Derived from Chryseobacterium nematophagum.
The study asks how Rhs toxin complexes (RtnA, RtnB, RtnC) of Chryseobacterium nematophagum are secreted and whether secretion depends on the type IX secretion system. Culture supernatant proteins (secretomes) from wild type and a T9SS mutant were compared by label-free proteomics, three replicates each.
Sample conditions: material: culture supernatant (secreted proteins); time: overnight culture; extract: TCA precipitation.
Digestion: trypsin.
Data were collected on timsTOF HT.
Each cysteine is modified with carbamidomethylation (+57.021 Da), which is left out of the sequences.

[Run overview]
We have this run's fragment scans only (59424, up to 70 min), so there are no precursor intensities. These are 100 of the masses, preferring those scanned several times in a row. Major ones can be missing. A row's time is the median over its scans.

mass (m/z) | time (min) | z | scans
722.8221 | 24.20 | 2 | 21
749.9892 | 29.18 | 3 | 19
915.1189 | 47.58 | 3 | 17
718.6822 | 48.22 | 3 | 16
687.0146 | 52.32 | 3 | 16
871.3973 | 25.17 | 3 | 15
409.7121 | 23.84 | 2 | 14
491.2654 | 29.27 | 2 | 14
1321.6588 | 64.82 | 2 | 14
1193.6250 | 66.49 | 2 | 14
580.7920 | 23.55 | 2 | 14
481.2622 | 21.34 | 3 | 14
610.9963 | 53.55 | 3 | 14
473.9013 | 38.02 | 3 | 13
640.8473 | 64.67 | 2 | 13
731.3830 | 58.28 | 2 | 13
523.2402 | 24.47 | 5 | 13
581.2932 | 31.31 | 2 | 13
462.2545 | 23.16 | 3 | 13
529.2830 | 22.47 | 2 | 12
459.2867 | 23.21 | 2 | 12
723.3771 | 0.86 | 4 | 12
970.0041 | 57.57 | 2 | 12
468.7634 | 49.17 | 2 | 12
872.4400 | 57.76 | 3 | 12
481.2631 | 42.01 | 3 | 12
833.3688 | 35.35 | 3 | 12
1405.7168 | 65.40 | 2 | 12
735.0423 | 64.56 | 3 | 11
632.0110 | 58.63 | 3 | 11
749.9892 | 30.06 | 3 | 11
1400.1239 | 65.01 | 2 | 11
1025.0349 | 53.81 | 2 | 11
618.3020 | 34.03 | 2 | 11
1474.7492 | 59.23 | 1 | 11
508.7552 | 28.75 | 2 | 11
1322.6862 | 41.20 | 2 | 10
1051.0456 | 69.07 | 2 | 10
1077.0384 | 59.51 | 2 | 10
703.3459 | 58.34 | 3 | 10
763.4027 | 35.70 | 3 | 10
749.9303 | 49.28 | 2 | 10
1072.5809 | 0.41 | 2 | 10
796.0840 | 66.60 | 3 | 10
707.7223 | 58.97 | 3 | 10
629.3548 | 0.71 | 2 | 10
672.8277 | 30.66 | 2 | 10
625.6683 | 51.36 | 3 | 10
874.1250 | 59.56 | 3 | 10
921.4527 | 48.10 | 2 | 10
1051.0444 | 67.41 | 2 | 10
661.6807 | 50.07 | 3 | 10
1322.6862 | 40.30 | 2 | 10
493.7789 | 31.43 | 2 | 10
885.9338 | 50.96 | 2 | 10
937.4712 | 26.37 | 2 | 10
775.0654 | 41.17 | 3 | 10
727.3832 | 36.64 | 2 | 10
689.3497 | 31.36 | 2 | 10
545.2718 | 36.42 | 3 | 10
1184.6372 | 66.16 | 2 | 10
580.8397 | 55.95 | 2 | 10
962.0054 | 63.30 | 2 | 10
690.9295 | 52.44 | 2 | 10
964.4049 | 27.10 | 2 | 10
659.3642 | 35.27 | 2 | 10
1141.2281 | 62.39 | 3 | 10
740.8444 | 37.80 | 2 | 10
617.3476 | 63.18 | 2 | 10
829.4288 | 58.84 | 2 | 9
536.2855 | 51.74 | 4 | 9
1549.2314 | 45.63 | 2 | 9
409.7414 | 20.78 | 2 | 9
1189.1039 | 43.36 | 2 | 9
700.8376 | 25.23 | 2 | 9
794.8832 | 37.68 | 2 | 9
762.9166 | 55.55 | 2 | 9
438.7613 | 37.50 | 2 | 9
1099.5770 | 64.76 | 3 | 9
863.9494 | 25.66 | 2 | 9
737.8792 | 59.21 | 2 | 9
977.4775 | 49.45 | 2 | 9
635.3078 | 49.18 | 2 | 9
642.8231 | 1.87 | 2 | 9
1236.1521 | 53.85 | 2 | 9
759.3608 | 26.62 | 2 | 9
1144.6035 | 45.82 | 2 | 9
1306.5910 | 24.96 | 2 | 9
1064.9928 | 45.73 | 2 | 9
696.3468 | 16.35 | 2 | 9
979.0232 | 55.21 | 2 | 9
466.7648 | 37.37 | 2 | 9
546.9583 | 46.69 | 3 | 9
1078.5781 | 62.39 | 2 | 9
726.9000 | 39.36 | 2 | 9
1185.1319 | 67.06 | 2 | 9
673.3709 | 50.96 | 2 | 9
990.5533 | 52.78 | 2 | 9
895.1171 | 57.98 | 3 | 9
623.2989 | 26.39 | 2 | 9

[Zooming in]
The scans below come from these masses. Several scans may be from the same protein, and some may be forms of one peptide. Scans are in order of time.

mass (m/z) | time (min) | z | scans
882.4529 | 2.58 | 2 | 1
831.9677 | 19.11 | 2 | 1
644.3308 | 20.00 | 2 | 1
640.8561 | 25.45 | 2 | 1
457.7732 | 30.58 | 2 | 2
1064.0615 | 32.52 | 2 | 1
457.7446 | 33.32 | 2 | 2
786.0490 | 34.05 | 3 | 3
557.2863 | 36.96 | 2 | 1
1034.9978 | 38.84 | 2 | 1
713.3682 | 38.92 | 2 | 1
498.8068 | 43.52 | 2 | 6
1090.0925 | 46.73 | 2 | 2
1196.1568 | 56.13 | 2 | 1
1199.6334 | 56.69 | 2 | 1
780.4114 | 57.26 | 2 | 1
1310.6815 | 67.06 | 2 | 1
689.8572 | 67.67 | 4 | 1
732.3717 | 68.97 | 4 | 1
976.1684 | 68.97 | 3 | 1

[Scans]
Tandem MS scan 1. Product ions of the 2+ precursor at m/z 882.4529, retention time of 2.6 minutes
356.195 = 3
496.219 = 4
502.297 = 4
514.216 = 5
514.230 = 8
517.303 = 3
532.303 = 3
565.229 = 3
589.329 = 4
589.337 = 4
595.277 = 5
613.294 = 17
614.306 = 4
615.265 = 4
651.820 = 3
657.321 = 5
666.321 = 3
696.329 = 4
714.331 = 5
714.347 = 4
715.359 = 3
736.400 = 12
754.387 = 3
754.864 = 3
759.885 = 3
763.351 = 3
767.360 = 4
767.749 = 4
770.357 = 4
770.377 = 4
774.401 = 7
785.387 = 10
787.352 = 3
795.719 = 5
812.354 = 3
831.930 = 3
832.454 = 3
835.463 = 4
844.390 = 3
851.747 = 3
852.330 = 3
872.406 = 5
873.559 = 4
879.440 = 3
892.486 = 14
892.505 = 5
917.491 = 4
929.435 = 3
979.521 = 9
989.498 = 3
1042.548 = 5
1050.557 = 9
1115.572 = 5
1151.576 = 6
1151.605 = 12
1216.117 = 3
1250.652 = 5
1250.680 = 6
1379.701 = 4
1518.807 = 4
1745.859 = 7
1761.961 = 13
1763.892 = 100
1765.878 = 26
Marked peaks: 502.30 is y(4), 589.33 is y(5), 736.40 is y(6), 835.46 is y(7), 892.49 is y(8), 979.52 is y(9), 1050.56 is y(10), 1151.61 is y(11), 1250.68 is y(12), 1379.70 is y(13), 754.39 is y(15)^2, 514.23 is b(7), 613.29 is b(8), 714.35 is b(9), 785.39 is b(10), 872.41 is b(11), 929.44 is b(12), 496.22 is b(7)-H2O, 595.28 is b(8)-H2O, 696.33 is b(9)-H2O, 767.36 is b(10)-H2O, 1763.89 is parent
Peptide call: GAGAGAEVTASGVFSDIVR
ID confidence: almost certain
Protein: Bifunctional aspartate kinase/homoserine dehydrogenase I (D1632_16450, A0A3M7L8C5)

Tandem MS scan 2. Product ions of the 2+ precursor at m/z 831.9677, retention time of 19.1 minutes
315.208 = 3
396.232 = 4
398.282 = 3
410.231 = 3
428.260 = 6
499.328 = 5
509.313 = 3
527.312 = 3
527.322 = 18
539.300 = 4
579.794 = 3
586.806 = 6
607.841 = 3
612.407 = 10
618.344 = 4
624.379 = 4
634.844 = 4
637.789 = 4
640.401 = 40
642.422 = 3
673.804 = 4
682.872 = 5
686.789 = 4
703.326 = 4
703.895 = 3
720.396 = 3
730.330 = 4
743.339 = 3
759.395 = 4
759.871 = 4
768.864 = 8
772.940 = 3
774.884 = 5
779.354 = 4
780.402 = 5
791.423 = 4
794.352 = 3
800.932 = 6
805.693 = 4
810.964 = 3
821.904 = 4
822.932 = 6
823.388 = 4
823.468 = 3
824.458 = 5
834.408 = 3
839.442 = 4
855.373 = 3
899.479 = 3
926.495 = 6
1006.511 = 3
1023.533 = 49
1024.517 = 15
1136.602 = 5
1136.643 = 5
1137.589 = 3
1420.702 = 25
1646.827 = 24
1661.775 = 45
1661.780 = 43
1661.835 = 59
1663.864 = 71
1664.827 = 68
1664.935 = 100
Marked peaks: 839.44 is y(7), 926.50 is y(8), 1023.53 is y(9), 1136.60 is y(10), 618.34 is y(11)^2, 682.87 is y(12)^2, 527.32 is b(5), 640.40 is b(6), 1006.51 is y(9)-NH3, 509.31 is b(5)-H2O, 612.41 is a(6), 823.47 is parent-NH3^2
Peptide call: GKIEVIPSKPHSSQR
ID confidence: highly likely
Protein: NADP-dependent malic enzyme (D1632_04765, A0A3M7LEH6)

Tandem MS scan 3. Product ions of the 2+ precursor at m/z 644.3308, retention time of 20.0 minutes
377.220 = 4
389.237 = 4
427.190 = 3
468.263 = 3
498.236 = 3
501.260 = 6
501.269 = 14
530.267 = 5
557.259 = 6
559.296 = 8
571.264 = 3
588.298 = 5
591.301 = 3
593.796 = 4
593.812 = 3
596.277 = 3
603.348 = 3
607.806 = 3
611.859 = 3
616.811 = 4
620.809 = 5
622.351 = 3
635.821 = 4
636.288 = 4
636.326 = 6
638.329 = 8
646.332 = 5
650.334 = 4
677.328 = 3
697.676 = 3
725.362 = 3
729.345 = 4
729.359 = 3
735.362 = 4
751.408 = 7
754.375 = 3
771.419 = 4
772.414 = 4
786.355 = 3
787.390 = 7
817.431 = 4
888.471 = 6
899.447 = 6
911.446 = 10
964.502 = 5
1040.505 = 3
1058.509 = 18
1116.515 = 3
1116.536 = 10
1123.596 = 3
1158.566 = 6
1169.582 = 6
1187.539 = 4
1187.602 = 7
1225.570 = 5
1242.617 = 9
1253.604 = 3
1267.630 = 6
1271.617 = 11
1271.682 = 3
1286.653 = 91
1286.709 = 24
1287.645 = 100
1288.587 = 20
Marked peaks: 501.27 is y(4), 638.33 is y(5), 751.41 is y(6), 911.45 is y(7), 1058.51 is y(8), 593.81 is y(9)^2, 377.22 is b(3), 650.33 is b(5), 787.39 is b(6), 1040.51 is y(8)-H2O, 1169.58 is y(9)-NH3, 498.24 is b(8)-NH3^2, 635.82 is parent-NH3^2, 636.33 is parent-NH3^2 M+1
Peptide call: TKFCIHPQEK
ID confidence: almost certain
Protein: Cobalamin-binding protein (D1632_14060, A0A3M7L7I1)

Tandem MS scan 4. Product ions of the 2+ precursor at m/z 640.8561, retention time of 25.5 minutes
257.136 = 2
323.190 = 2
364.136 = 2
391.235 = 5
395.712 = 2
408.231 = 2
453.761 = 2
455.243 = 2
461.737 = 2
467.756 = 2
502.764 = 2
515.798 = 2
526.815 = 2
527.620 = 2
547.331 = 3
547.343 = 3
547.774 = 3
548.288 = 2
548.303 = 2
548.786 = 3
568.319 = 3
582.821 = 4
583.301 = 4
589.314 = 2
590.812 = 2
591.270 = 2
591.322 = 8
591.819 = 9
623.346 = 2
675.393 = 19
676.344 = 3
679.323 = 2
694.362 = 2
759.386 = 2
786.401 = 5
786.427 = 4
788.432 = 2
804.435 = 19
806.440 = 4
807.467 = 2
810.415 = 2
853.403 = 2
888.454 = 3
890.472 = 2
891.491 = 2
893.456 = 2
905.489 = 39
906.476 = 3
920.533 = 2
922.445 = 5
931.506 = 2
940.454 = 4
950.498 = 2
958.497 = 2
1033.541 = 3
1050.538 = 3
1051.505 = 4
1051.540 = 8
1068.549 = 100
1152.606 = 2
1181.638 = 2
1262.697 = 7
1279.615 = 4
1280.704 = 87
Marked peaks: 391.24 is y(3), 547.33 is y(4), 675.39 is y(5), 804.44 is y(6), 905.49 is y(7), 1068.55 is y(8), 1181.64 is y(9), 591.32 is y(9)^2, 890.47 is b(7), 786.43 is y(6)-H2O, 888.45 is y(7)-NH3, 1050.54 is y(8)-H2O, 1051.51 is y(8)-NH3, 1280.70 is parent, 591.82 is y(9)^2 M+1
Peptide call: VIYTEQRPFK
ID confidence: almost certain
Protein: T9SS C-terminal target domain-containing protein (D1632_14110, A0A3M7L9R1)

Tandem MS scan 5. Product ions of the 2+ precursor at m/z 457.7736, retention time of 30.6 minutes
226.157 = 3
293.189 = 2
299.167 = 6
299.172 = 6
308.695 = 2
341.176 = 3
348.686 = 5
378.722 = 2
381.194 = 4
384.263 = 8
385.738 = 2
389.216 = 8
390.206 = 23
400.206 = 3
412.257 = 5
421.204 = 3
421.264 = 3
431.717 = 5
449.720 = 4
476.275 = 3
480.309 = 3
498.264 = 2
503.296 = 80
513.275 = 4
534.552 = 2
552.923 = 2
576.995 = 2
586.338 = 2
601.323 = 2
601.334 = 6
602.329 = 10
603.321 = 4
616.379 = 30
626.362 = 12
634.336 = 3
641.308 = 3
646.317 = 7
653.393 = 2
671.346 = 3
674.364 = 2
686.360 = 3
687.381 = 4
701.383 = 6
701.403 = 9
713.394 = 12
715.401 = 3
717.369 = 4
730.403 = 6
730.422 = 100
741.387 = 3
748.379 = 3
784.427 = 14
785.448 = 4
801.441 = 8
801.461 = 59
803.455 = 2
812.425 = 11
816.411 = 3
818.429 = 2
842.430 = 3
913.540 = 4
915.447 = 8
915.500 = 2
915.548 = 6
Marked peaks: 503.30 is y(4), 616.38 is y(5), 308.70 is y(5)^2, 730.42 is y(6), 801.46 is y(7), 299.17 is b(3), 412.26 is b(4), 713.39 is y(6)-NH3, 784.43 is y(7)-NH3, 384.26 is a(4)
Peptide call: LANILSQR
ID confidence: almost certain
Protein: Protein glutaminase domain-containing protein (D1632_06085, A0A3M7LCN2)

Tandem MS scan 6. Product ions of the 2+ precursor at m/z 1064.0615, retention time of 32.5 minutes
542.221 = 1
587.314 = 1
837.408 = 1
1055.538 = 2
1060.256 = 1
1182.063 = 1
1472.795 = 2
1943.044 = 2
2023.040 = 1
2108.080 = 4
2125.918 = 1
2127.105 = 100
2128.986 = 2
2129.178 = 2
Marked peaks: 587.31 is y(6), 1472.80 is y(14), 542.22 is b(5), 837.41 is b(8)-H2O, 1055.54 is parent-NH3^2, 2127.11 is parent
Peptide call: NANQNITVLTKDDIANSPAK
ID confidence: about even
Protein: TonB-dependent receptor (D1632_10405, A0A3M7LBU0), if the peptide is right

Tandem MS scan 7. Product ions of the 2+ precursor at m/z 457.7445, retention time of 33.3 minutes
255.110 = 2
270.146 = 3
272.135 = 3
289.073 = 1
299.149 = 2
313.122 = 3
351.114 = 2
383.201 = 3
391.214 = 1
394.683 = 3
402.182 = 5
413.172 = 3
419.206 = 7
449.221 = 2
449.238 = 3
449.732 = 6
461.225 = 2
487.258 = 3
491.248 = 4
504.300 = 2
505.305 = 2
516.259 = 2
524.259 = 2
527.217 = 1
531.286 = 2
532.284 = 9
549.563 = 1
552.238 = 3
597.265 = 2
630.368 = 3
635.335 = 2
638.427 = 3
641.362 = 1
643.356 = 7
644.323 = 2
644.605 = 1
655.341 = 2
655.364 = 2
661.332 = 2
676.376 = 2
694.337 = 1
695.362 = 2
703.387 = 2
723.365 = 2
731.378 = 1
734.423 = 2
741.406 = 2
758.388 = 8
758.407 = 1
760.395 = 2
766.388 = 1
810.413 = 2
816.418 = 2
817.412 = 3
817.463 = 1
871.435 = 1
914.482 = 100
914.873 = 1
Marked peaks: 383.20 is y(3), 643.36 is y(5), 758.39 is y(6), 272.14 is b(2), 419.21 is b(3), 532.28 is b(4), 255.11 is b(2)-NH3, 402.18 is b(3)-NH3, 741.41 is b(6)-H2O, 391.21 is a(3), 449.24 is parent-NH3^2, 914.48 is parent
Peptide call: RDFLLNH
ID confidence: highly likely
Protein: Uncharacterized protein (D1632_08510, A0A3M7LBS2)

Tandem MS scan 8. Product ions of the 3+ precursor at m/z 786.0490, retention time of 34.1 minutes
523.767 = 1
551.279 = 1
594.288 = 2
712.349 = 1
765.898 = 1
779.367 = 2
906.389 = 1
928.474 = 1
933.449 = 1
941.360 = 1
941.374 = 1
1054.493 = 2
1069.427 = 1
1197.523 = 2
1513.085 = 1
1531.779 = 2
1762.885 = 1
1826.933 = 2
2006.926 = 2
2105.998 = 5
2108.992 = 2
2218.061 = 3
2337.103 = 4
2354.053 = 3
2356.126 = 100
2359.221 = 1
Marked peaks: nothing assigned
Peptide call: none found

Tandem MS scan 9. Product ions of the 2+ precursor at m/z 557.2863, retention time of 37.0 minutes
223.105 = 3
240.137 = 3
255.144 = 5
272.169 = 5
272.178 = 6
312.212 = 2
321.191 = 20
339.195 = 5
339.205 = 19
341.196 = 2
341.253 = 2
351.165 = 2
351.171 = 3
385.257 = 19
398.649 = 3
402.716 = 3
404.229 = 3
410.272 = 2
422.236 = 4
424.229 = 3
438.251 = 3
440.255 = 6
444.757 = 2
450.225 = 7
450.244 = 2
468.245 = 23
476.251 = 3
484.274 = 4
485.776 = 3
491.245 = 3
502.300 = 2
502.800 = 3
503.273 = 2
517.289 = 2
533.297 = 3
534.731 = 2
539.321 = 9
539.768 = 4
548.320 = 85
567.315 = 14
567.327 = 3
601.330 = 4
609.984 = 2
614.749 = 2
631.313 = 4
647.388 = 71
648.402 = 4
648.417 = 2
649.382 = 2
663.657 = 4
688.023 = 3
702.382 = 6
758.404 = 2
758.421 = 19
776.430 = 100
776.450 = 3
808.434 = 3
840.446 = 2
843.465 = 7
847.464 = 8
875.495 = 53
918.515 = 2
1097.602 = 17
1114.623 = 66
Marked peaks: nothing assigned
Peptide call: not identified

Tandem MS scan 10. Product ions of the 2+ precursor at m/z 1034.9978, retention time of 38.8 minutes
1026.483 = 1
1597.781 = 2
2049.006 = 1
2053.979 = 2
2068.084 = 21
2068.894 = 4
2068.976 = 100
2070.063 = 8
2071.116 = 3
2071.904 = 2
Marked peaks: 1597.78 is y(15), 1026.48 is parent-NH3^2, 2068.98 is parent
Peptide call: DLNEPVHMDSNIGSALSNR
ID confidence: about even
Protein: Protein glutaminase domain-containing protein (D1632_06085, A0A3M7LCN2), if the peptide is right

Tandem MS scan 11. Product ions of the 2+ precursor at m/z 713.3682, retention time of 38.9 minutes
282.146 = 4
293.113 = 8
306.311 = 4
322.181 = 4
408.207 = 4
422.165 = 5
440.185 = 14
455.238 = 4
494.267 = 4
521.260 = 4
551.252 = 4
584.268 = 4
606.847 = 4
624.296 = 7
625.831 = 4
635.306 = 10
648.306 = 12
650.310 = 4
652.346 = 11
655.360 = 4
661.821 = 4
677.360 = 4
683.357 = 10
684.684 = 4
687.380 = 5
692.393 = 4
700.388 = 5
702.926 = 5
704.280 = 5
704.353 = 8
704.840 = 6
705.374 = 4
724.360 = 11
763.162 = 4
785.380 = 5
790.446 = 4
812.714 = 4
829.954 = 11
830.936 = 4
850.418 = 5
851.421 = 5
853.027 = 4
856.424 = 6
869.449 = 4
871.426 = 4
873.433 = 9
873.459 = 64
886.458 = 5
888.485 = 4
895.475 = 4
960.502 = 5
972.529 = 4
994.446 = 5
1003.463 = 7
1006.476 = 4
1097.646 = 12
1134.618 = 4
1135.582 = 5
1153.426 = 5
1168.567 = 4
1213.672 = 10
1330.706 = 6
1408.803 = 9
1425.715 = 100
Marked peaks: 551.25 is y(4), 648.31 is y(5), 873.46 is y(7), 293.11 is b(2), 440.19 is b(3), 650.31 is b(5), 856.42 is y(7)-NH3, 422.17 is b(3)-H2O, 704.35 is parent-H2O^2, 704.84 is parent-NH3^2, 1425.72 is parent
Peptide call: EYFIPKPFDNR
ID confidence: almost certain
Protein: NADP-dependent malic enzyme (D1632_04765, A0A3M7LEH6)

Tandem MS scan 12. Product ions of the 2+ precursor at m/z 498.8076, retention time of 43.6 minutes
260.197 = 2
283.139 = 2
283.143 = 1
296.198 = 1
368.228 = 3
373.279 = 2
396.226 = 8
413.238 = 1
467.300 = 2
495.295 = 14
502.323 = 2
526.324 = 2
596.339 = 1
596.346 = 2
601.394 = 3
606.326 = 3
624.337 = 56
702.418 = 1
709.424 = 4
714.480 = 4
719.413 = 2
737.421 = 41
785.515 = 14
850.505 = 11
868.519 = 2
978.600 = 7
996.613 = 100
Marked peaks: 260.20 is y(2), 373.28 is y(3), 502.32 is y(4), 495.30 is b(4), 624.34 is b(5), 737.42 is b(6), 850.51 is b(7), 606.33 is b(5)-H2O, 719.41 is b(6)-H2O, 467.30 is a(4), 596.35 is a(5), 709.42 is a(6), 996.61 is parent
Peptide call: (-17.03)-QVRKELIK
ID confidence: highly likely
Protein: type I site-specific deoxyribonuclease (D1631_09820, A0A3M7TH16)

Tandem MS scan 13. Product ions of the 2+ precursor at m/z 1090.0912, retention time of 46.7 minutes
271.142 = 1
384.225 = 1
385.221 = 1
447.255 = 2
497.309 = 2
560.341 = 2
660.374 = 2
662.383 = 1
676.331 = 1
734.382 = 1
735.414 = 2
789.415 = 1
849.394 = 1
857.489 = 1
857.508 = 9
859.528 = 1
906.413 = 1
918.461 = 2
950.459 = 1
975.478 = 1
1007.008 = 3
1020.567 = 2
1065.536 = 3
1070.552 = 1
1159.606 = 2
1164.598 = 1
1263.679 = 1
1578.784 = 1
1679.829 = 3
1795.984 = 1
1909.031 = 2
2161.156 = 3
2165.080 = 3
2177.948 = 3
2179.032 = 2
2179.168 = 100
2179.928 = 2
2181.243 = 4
Marked peaks: 447.26 is y(4), 560.34 is y(5), 857.51 is y(8), 1020.57 is y(9), 1909.03 is y(17), 271.14 is b(3), 384.23 is b(4), 497.31 is b(5), 660.37 is b(6), 789.42 is b(7), 918.46 is b(8), 975.48 is b(9), 1159.61 is b(11), 1070.55 is b(10)-H2O, 2179.17 is parent
Peptide call: AAQILYEEGIAYPSLLGDKK
ID confidence: almost certain
Protein: NADP-dependent malic enzyme (D1632_04765, A0A3M7LEH6)

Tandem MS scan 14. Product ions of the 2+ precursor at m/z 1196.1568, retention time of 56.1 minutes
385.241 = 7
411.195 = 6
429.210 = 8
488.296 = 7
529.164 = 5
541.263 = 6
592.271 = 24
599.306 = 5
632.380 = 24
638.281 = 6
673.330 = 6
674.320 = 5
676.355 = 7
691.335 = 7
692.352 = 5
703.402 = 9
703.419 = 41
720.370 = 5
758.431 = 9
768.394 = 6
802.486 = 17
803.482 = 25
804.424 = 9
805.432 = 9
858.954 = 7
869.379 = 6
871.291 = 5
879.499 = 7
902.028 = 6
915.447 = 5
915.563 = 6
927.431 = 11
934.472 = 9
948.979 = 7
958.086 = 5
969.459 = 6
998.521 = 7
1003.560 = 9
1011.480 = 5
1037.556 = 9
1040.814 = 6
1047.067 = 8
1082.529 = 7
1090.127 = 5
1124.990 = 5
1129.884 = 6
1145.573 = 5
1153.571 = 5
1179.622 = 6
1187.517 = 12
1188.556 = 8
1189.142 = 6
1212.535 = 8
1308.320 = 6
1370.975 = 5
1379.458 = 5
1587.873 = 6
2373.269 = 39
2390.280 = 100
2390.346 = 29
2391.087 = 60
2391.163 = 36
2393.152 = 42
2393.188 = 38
Marked peaks: 632.38 is y(6), 703.42 is y(7), 802.49 is y(8), 915.56 is y(9), 1587.87 is y(15), 429.21 is b(4), 592.27 is b(5), 691.34 is b(6), 804.42 is b(7), 1037.56 is y(19)-NH3^2, 411.20 is b(4)-H2O, 673.33 is b(6)-H2O, 674.32 is b(6)-NH3, 915.45 is b(8)-H2O, 805.43 is b(7) M+1
Peptide call: NVSQYVLENTNTIIVAPGFIAK
ID confidence: highly likely
Protein: Bifunctional aspartate kinase/homoserine dehydrogenase I (D1632_16450, A0A3M7L8C5)

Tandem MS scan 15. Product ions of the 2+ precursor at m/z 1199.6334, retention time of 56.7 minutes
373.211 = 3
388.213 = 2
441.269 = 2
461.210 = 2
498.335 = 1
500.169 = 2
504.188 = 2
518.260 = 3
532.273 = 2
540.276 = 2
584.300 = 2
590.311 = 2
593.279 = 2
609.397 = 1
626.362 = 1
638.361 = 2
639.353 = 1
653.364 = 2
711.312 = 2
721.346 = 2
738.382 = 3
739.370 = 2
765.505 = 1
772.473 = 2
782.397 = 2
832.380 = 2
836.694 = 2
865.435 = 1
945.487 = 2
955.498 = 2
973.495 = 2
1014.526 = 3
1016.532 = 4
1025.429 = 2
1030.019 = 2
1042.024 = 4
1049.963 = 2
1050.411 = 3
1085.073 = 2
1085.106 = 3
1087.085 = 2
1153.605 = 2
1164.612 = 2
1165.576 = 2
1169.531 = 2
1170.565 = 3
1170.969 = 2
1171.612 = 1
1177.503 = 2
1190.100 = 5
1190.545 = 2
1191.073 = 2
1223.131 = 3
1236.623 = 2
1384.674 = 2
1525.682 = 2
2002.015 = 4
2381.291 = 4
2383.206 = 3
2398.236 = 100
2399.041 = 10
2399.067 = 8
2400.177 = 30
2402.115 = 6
Marked peaks: 782.40 is y(7), 373.21 is b(4), 1016.53 is b(10), 2002.02 is b(19), 738.38 is b(8)-H2O, 739.37 is b(8)-NH3, 2398.24 is parent
Peptide call: LGTTPANTFIFPNLESANLSYK
ID confidence: about even
Protein: NADP-dependent malic enzyme (D1632_04765, A0A3M7LEH6), if the peptide is right

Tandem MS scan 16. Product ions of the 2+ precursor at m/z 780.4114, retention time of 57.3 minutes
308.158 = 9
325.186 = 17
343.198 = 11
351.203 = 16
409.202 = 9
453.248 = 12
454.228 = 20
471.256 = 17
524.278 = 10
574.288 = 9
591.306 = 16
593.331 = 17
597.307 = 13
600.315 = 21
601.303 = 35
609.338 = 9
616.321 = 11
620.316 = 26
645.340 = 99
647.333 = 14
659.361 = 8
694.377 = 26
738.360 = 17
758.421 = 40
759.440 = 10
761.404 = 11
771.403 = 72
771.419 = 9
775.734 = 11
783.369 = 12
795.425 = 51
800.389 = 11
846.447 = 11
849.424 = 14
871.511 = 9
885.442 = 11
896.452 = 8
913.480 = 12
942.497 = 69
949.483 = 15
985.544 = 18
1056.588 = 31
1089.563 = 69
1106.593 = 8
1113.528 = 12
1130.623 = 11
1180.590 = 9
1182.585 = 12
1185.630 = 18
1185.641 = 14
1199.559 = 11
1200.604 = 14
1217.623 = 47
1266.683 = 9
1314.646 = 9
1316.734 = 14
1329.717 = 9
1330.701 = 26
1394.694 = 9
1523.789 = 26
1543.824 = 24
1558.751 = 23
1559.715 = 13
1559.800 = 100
Marked peaks: 351.20 is y(3), 593.33 is y(5), 694.38 is y(6), 795.43 is y(7), 942.50 is y(8), 1089.56 is y(9), 1217.62 is y(10), 1330.70 is y(11), 343.20 is b(3), 471.26 is b(4), 1200.60 is y(10)-NH3, 325.19 is b(3)-H2O, 453.25 is b(4)-H2O, 454.23 is b(4)-NH3, 600.32 is b(5)-H2O, 601.30 is b(5)-NH3, 849.42 is b(7)-NH3, 949.48 is b(8)-H2O, 771.40 is parent-H2O^2
Peptide call: QTIQFFTTELFGK
ID confidence: almost certain
Protein: Phenylalanine--tRNA ligase alpha subunit (pheS, A0A3M7TI50)

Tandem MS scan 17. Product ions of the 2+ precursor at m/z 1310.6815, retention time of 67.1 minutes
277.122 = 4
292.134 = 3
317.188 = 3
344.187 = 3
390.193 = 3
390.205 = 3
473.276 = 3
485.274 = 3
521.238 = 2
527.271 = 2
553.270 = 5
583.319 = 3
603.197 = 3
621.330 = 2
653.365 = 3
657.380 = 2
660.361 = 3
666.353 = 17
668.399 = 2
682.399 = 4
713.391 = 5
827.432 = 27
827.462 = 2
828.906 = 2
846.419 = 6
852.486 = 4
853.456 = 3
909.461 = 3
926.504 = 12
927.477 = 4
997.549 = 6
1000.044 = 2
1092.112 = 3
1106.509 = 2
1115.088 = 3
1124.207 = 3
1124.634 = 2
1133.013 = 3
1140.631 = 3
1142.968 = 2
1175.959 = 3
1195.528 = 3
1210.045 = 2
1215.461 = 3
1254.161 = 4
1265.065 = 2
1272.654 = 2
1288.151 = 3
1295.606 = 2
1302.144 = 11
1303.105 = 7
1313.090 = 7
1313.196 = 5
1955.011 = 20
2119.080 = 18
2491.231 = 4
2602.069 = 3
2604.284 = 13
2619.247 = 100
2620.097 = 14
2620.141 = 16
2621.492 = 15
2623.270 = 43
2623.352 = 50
Marked peaks: 660.36 is y(6), 846.42 is y(8), 1955.01 is y(18), 277.12 is b(2), 390.21 is b(3), 666.35 is b(5), 927.48 is y(9)-H2O, 485.27 is b(4)-H2O, 1302.14 is parent-NH3^2
Peptide call: EFIIYPNPVVENLFVEGEVGEVK
ID confidence: about even
Protein: T9SS C-terminal target domain-containing protein (D1632_14110, A0A3M7L9R1), if the peptide is right

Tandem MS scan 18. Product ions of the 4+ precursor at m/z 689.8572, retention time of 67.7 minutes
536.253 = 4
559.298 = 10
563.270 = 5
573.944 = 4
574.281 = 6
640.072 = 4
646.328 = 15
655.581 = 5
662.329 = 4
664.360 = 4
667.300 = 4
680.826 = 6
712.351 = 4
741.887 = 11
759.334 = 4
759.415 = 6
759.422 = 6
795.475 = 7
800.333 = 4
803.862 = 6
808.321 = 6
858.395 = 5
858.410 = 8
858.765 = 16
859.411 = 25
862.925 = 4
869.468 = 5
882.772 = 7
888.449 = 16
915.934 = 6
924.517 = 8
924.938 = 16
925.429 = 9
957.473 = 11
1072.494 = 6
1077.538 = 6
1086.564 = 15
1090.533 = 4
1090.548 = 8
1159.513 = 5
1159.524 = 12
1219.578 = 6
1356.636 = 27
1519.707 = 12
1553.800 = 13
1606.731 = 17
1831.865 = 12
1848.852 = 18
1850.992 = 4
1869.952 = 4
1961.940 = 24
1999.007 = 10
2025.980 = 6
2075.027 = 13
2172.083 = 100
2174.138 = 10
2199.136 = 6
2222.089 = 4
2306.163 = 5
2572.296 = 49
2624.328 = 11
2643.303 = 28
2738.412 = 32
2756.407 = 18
Marked peaks: 559.30 is y(5), 646.33 is y(6), 759.42 is y(7), 888.45 is y(8), 1090.53 is y(10), 1219.58 is y(11), 1356.64 is y(12), 1519.71 is y(13), 1606.73 is y(14), 803.86 is y(14)^2, 536.25 is y(14)^3, 573.94 is y(15)^3, 1848.85 is y(16), 924.94 is y(16)^2, 1961.94 is y(17), 2075.03 is y(18), 2172.08 is y(19), 1086.56 is y(19)^2, 2572.30 is y(23), 2643.30 is y(24), 795.48 is b(8), 869.47 is b(16)^2, 1831.87 is y(16)-NH3, 915.93 is y(16)-H2O^2, 1077.54 is y(19)-H2O^2, 1090.55 is b(20)-H2O^2, 2756.41 is parent, 574.28 is y(15)^3 M+1
Peptide call: LASNAKPILEISYHEAMELSHFGAK
ID confidence: almost certain
Protein: Bifunctional aspartate kinase/homoserine dehydrogenase I (D1632_16450, A0A3M7L8C5)

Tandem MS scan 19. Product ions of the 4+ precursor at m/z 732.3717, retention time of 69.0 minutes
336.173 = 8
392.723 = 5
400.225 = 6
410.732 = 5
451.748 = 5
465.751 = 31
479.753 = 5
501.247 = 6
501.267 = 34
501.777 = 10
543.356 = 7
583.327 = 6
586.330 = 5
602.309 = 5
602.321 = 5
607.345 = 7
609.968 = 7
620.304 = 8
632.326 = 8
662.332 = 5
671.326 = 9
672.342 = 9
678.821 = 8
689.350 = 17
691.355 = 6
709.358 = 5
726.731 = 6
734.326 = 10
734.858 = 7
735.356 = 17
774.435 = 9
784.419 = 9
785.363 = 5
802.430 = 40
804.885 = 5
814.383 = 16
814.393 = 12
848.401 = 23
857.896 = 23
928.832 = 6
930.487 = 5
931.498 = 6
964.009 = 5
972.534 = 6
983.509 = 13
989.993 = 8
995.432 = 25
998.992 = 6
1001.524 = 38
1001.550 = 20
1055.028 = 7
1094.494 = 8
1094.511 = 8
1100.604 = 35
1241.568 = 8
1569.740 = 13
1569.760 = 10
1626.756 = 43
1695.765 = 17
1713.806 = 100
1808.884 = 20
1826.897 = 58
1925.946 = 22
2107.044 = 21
Marked peaks: 734.33 is y(6), 995.43 is y(8), 1094.49 is y(9), 1241.57 is y(10), 734.86 is y(12)^2, 1569.74 is y(13), 785.36 is y(13)^2, 1626.76 is y(14), 1713.81 is y(15), 1826.90 is y(16), 1925.95 is y(17), 998.99 is y(18)^2, 501.27 is b(5), 602.31 is b(6), 689.35 is b(7), 802.43 is b(8), 930.49 is b(9), 465.75 is b(9)^2, 1001.52 is b(10), 1100.60 is b(11), 607.35 is b(12)^2, 804.89 is y(14)-H2O^2, 1695.77 is y(15)-H2O, 848.40 is y(15)-H2O^2, 1808.88 is y(16)-H2O, 989.99 is y(18)-H2O^2, 2107.04 is y(19)-H2O, 671.33 is b(7)-H2O, 336.17 is b(7)-H2O^2, 784.42 is b(8)-H2O, 983.51 is b(10)-H2O, 774.44 is a(8), 931.50 is b(9) M+1
Peptide call: SGDKITSIQAVLSGTLNFVFNHYDGSR
ID confidence: almost certain
Protein: Bifunctional aspartate kinase/homoserine dehydrogenase I (D1632_16450, A0A3M7L8C5)

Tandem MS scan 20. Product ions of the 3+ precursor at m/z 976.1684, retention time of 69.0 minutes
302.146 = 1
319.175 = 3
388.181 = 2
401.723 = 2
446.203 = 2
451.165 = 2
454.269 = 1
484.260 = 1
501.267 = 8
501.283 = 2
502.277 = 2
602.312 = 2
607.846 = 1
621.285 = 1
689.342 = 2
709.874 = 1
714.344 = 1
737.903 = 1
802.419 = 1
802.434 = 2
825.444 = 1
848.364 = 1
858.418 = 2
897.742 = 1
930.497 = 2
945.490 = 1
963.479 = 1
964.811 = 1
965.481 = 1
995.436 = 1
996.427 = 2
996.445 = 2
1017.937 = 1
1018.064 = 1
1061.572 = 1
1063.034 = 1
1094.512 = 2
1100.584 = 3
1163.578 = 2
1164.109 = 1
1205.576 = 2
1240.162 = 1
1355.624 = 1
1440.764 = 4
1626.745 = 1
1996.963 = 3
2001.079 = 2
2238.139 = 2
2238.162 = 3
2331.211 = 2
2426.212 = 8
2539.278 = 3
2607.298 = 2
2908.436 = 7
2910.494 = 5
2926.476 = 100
Same neutral mass as scan 19, at another charge and at about the same time. Shared peaks include that scan's b(6), b(7), b(8), b(9), b(11), y(8), y(9) and y(14).
Marked peaks: 319.18 is y(3), 848.36 is y(7), 995.44 is y(8), 1094.51 is y(9), 621.29 is y(10)^2, 1355.62 is y(11), 1626.75 is y(14), 963.48 is y(17)^2, 1996.96 is y(18), 1063.03 is y(19)^2, 2238.14 is y(20), 2426.21 is y(22), 2539.28 is y(23), 388.18 is b(4), 501.27 is b(5), 602.31 is b(6), 689.34 is b(7), 802.43 is b(8), 401.72 is b(8)^2, 930.50 is b(9), 1100.58 is b(11), 302.15 is y(3)-NH3, 1440.76 is b(15)-H2O, 2926.48 is parent, 996.45 is y(8) M+1
Peptide call: SGDKITSIQAVLSGTLNFVFNHYDGSR
ID confidence: almost certain
Protein: Bifunctional aspartate kinase/homoserine dehydrogenase I (D1632_16450, A0A3M7L8C5)

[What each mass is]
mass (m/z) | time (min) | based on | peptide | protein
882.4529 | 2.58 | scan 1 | GAGAGAEVTASGVFSDIVR | Bifunctional aspartate kinase/homoserine dehydrogenase I (A0A3M7L8C5)
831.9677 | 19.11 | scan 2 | GKIEVIPSKPHSSQR | NADP-dependent malic enzyme (A0A3M7LEH6)
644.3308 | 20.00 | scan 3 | TKFCIHPQEK | Cobalamin-binding protein (A0A3M7L7I1)
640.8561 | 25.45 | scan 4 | VIYTEQRPFK | T9SS C-terminal target domain-containing protein (A0A3M7L9R1)
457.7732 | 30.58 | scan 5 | LANILSQR | Protein glutaminase domain-containing protein (A0A3M7LCN2)
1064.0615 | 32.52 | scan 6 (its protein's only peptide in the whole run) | NANQNITVLTKDDIANSPAK (uncertain) | TonB-dependent receptor (A0A3M7LBU0), if the peptide is right (rests on one peptide)
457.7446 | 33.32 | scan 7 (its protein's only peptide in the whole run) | RDFLLNH | Uncharacterized protein (A0A3M7LBS2) (rests on one peptide)
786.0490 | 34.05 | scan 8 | not assigned | -
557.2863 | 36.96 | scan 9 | not assigned | -
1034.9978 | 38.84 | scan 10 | DLNEPVHMDSNIGSALSNR (uncertain) | Protein glutaminase domain-containing protein (A0A3M7LCN2), if the peptide is right
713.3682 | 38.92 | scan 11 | EYFIPKPFDNR | NADP-dependent malic enzyme (A0A3M7LEH6)
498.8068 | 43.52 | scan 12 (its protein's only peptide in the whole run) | (-17.03)-QVRKELIK | type I site-specific deoxyribonuclease (A0A3M7TH16) (rests on one peptide)
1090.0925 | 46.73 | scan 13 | AAQILYEEGIAYPSLLGDKK | NADP-dependent malic enzyme (A0A3M7LEH6)
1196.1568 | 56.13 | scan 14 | NVSQYVLENTNTIIVAPGFIAK | Bifunctional aspartate kinase/homoserine dehydrogenase I (A0A3M7L8C5)
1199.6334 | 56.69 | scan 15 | LGTTPANTFIFPNLESANLSYK (uncertain) | NADP-dependent malic enzyme (A0A3M7LEH6), if the peptide is right
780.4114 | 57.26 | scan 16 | QTIQFFTTELFGK | pheS
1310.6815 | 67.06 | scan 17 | EFIIYPNPVVENLFVEGEVGEVK (uncertain) | T9SS C-terminal target domain-containing protein (A0A3M7L9R1), if the peptide is right
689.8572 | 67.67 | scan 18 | LASNAKPILEISYHEAMELSHFGAK | Bifunctional aspartate kinase/homoserine dehydrogenase I (A0A3M7L8C5)
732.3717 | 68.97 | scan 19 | SGDKITSIQAVLSGTLNFVFNHYDGSR | Bifunctional aspartate kinase/homoserine dehydrogenase I (A0A3M7L8C5)
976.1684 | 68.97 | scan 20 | SGDKITSIQAVLSGTLNFVFNHYDGSR | Bifunctional aspartate kinase/homoserine dehydrogenase I (A0A3M7L8C5)

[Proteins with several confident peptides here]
- Scans 1, 14, 18, 19 and 20: 4 peptides of Bifunctional aspartate kinase/homoserine dehydrogenase I (D1632_16450, A0A3M7L8C5). These scans cover residues 171-192, 238-262, 629-655 and 796-814 of its 816 residues.
- Scans 2, 11 and 13: 3 peptides of NADP-dependent malic enzyme (D1632_04765, A0A3M7LEH6). These scans cover residues 26-40, 382-392 and 463-482 of its 765 residues. Scan 15 may belong here too.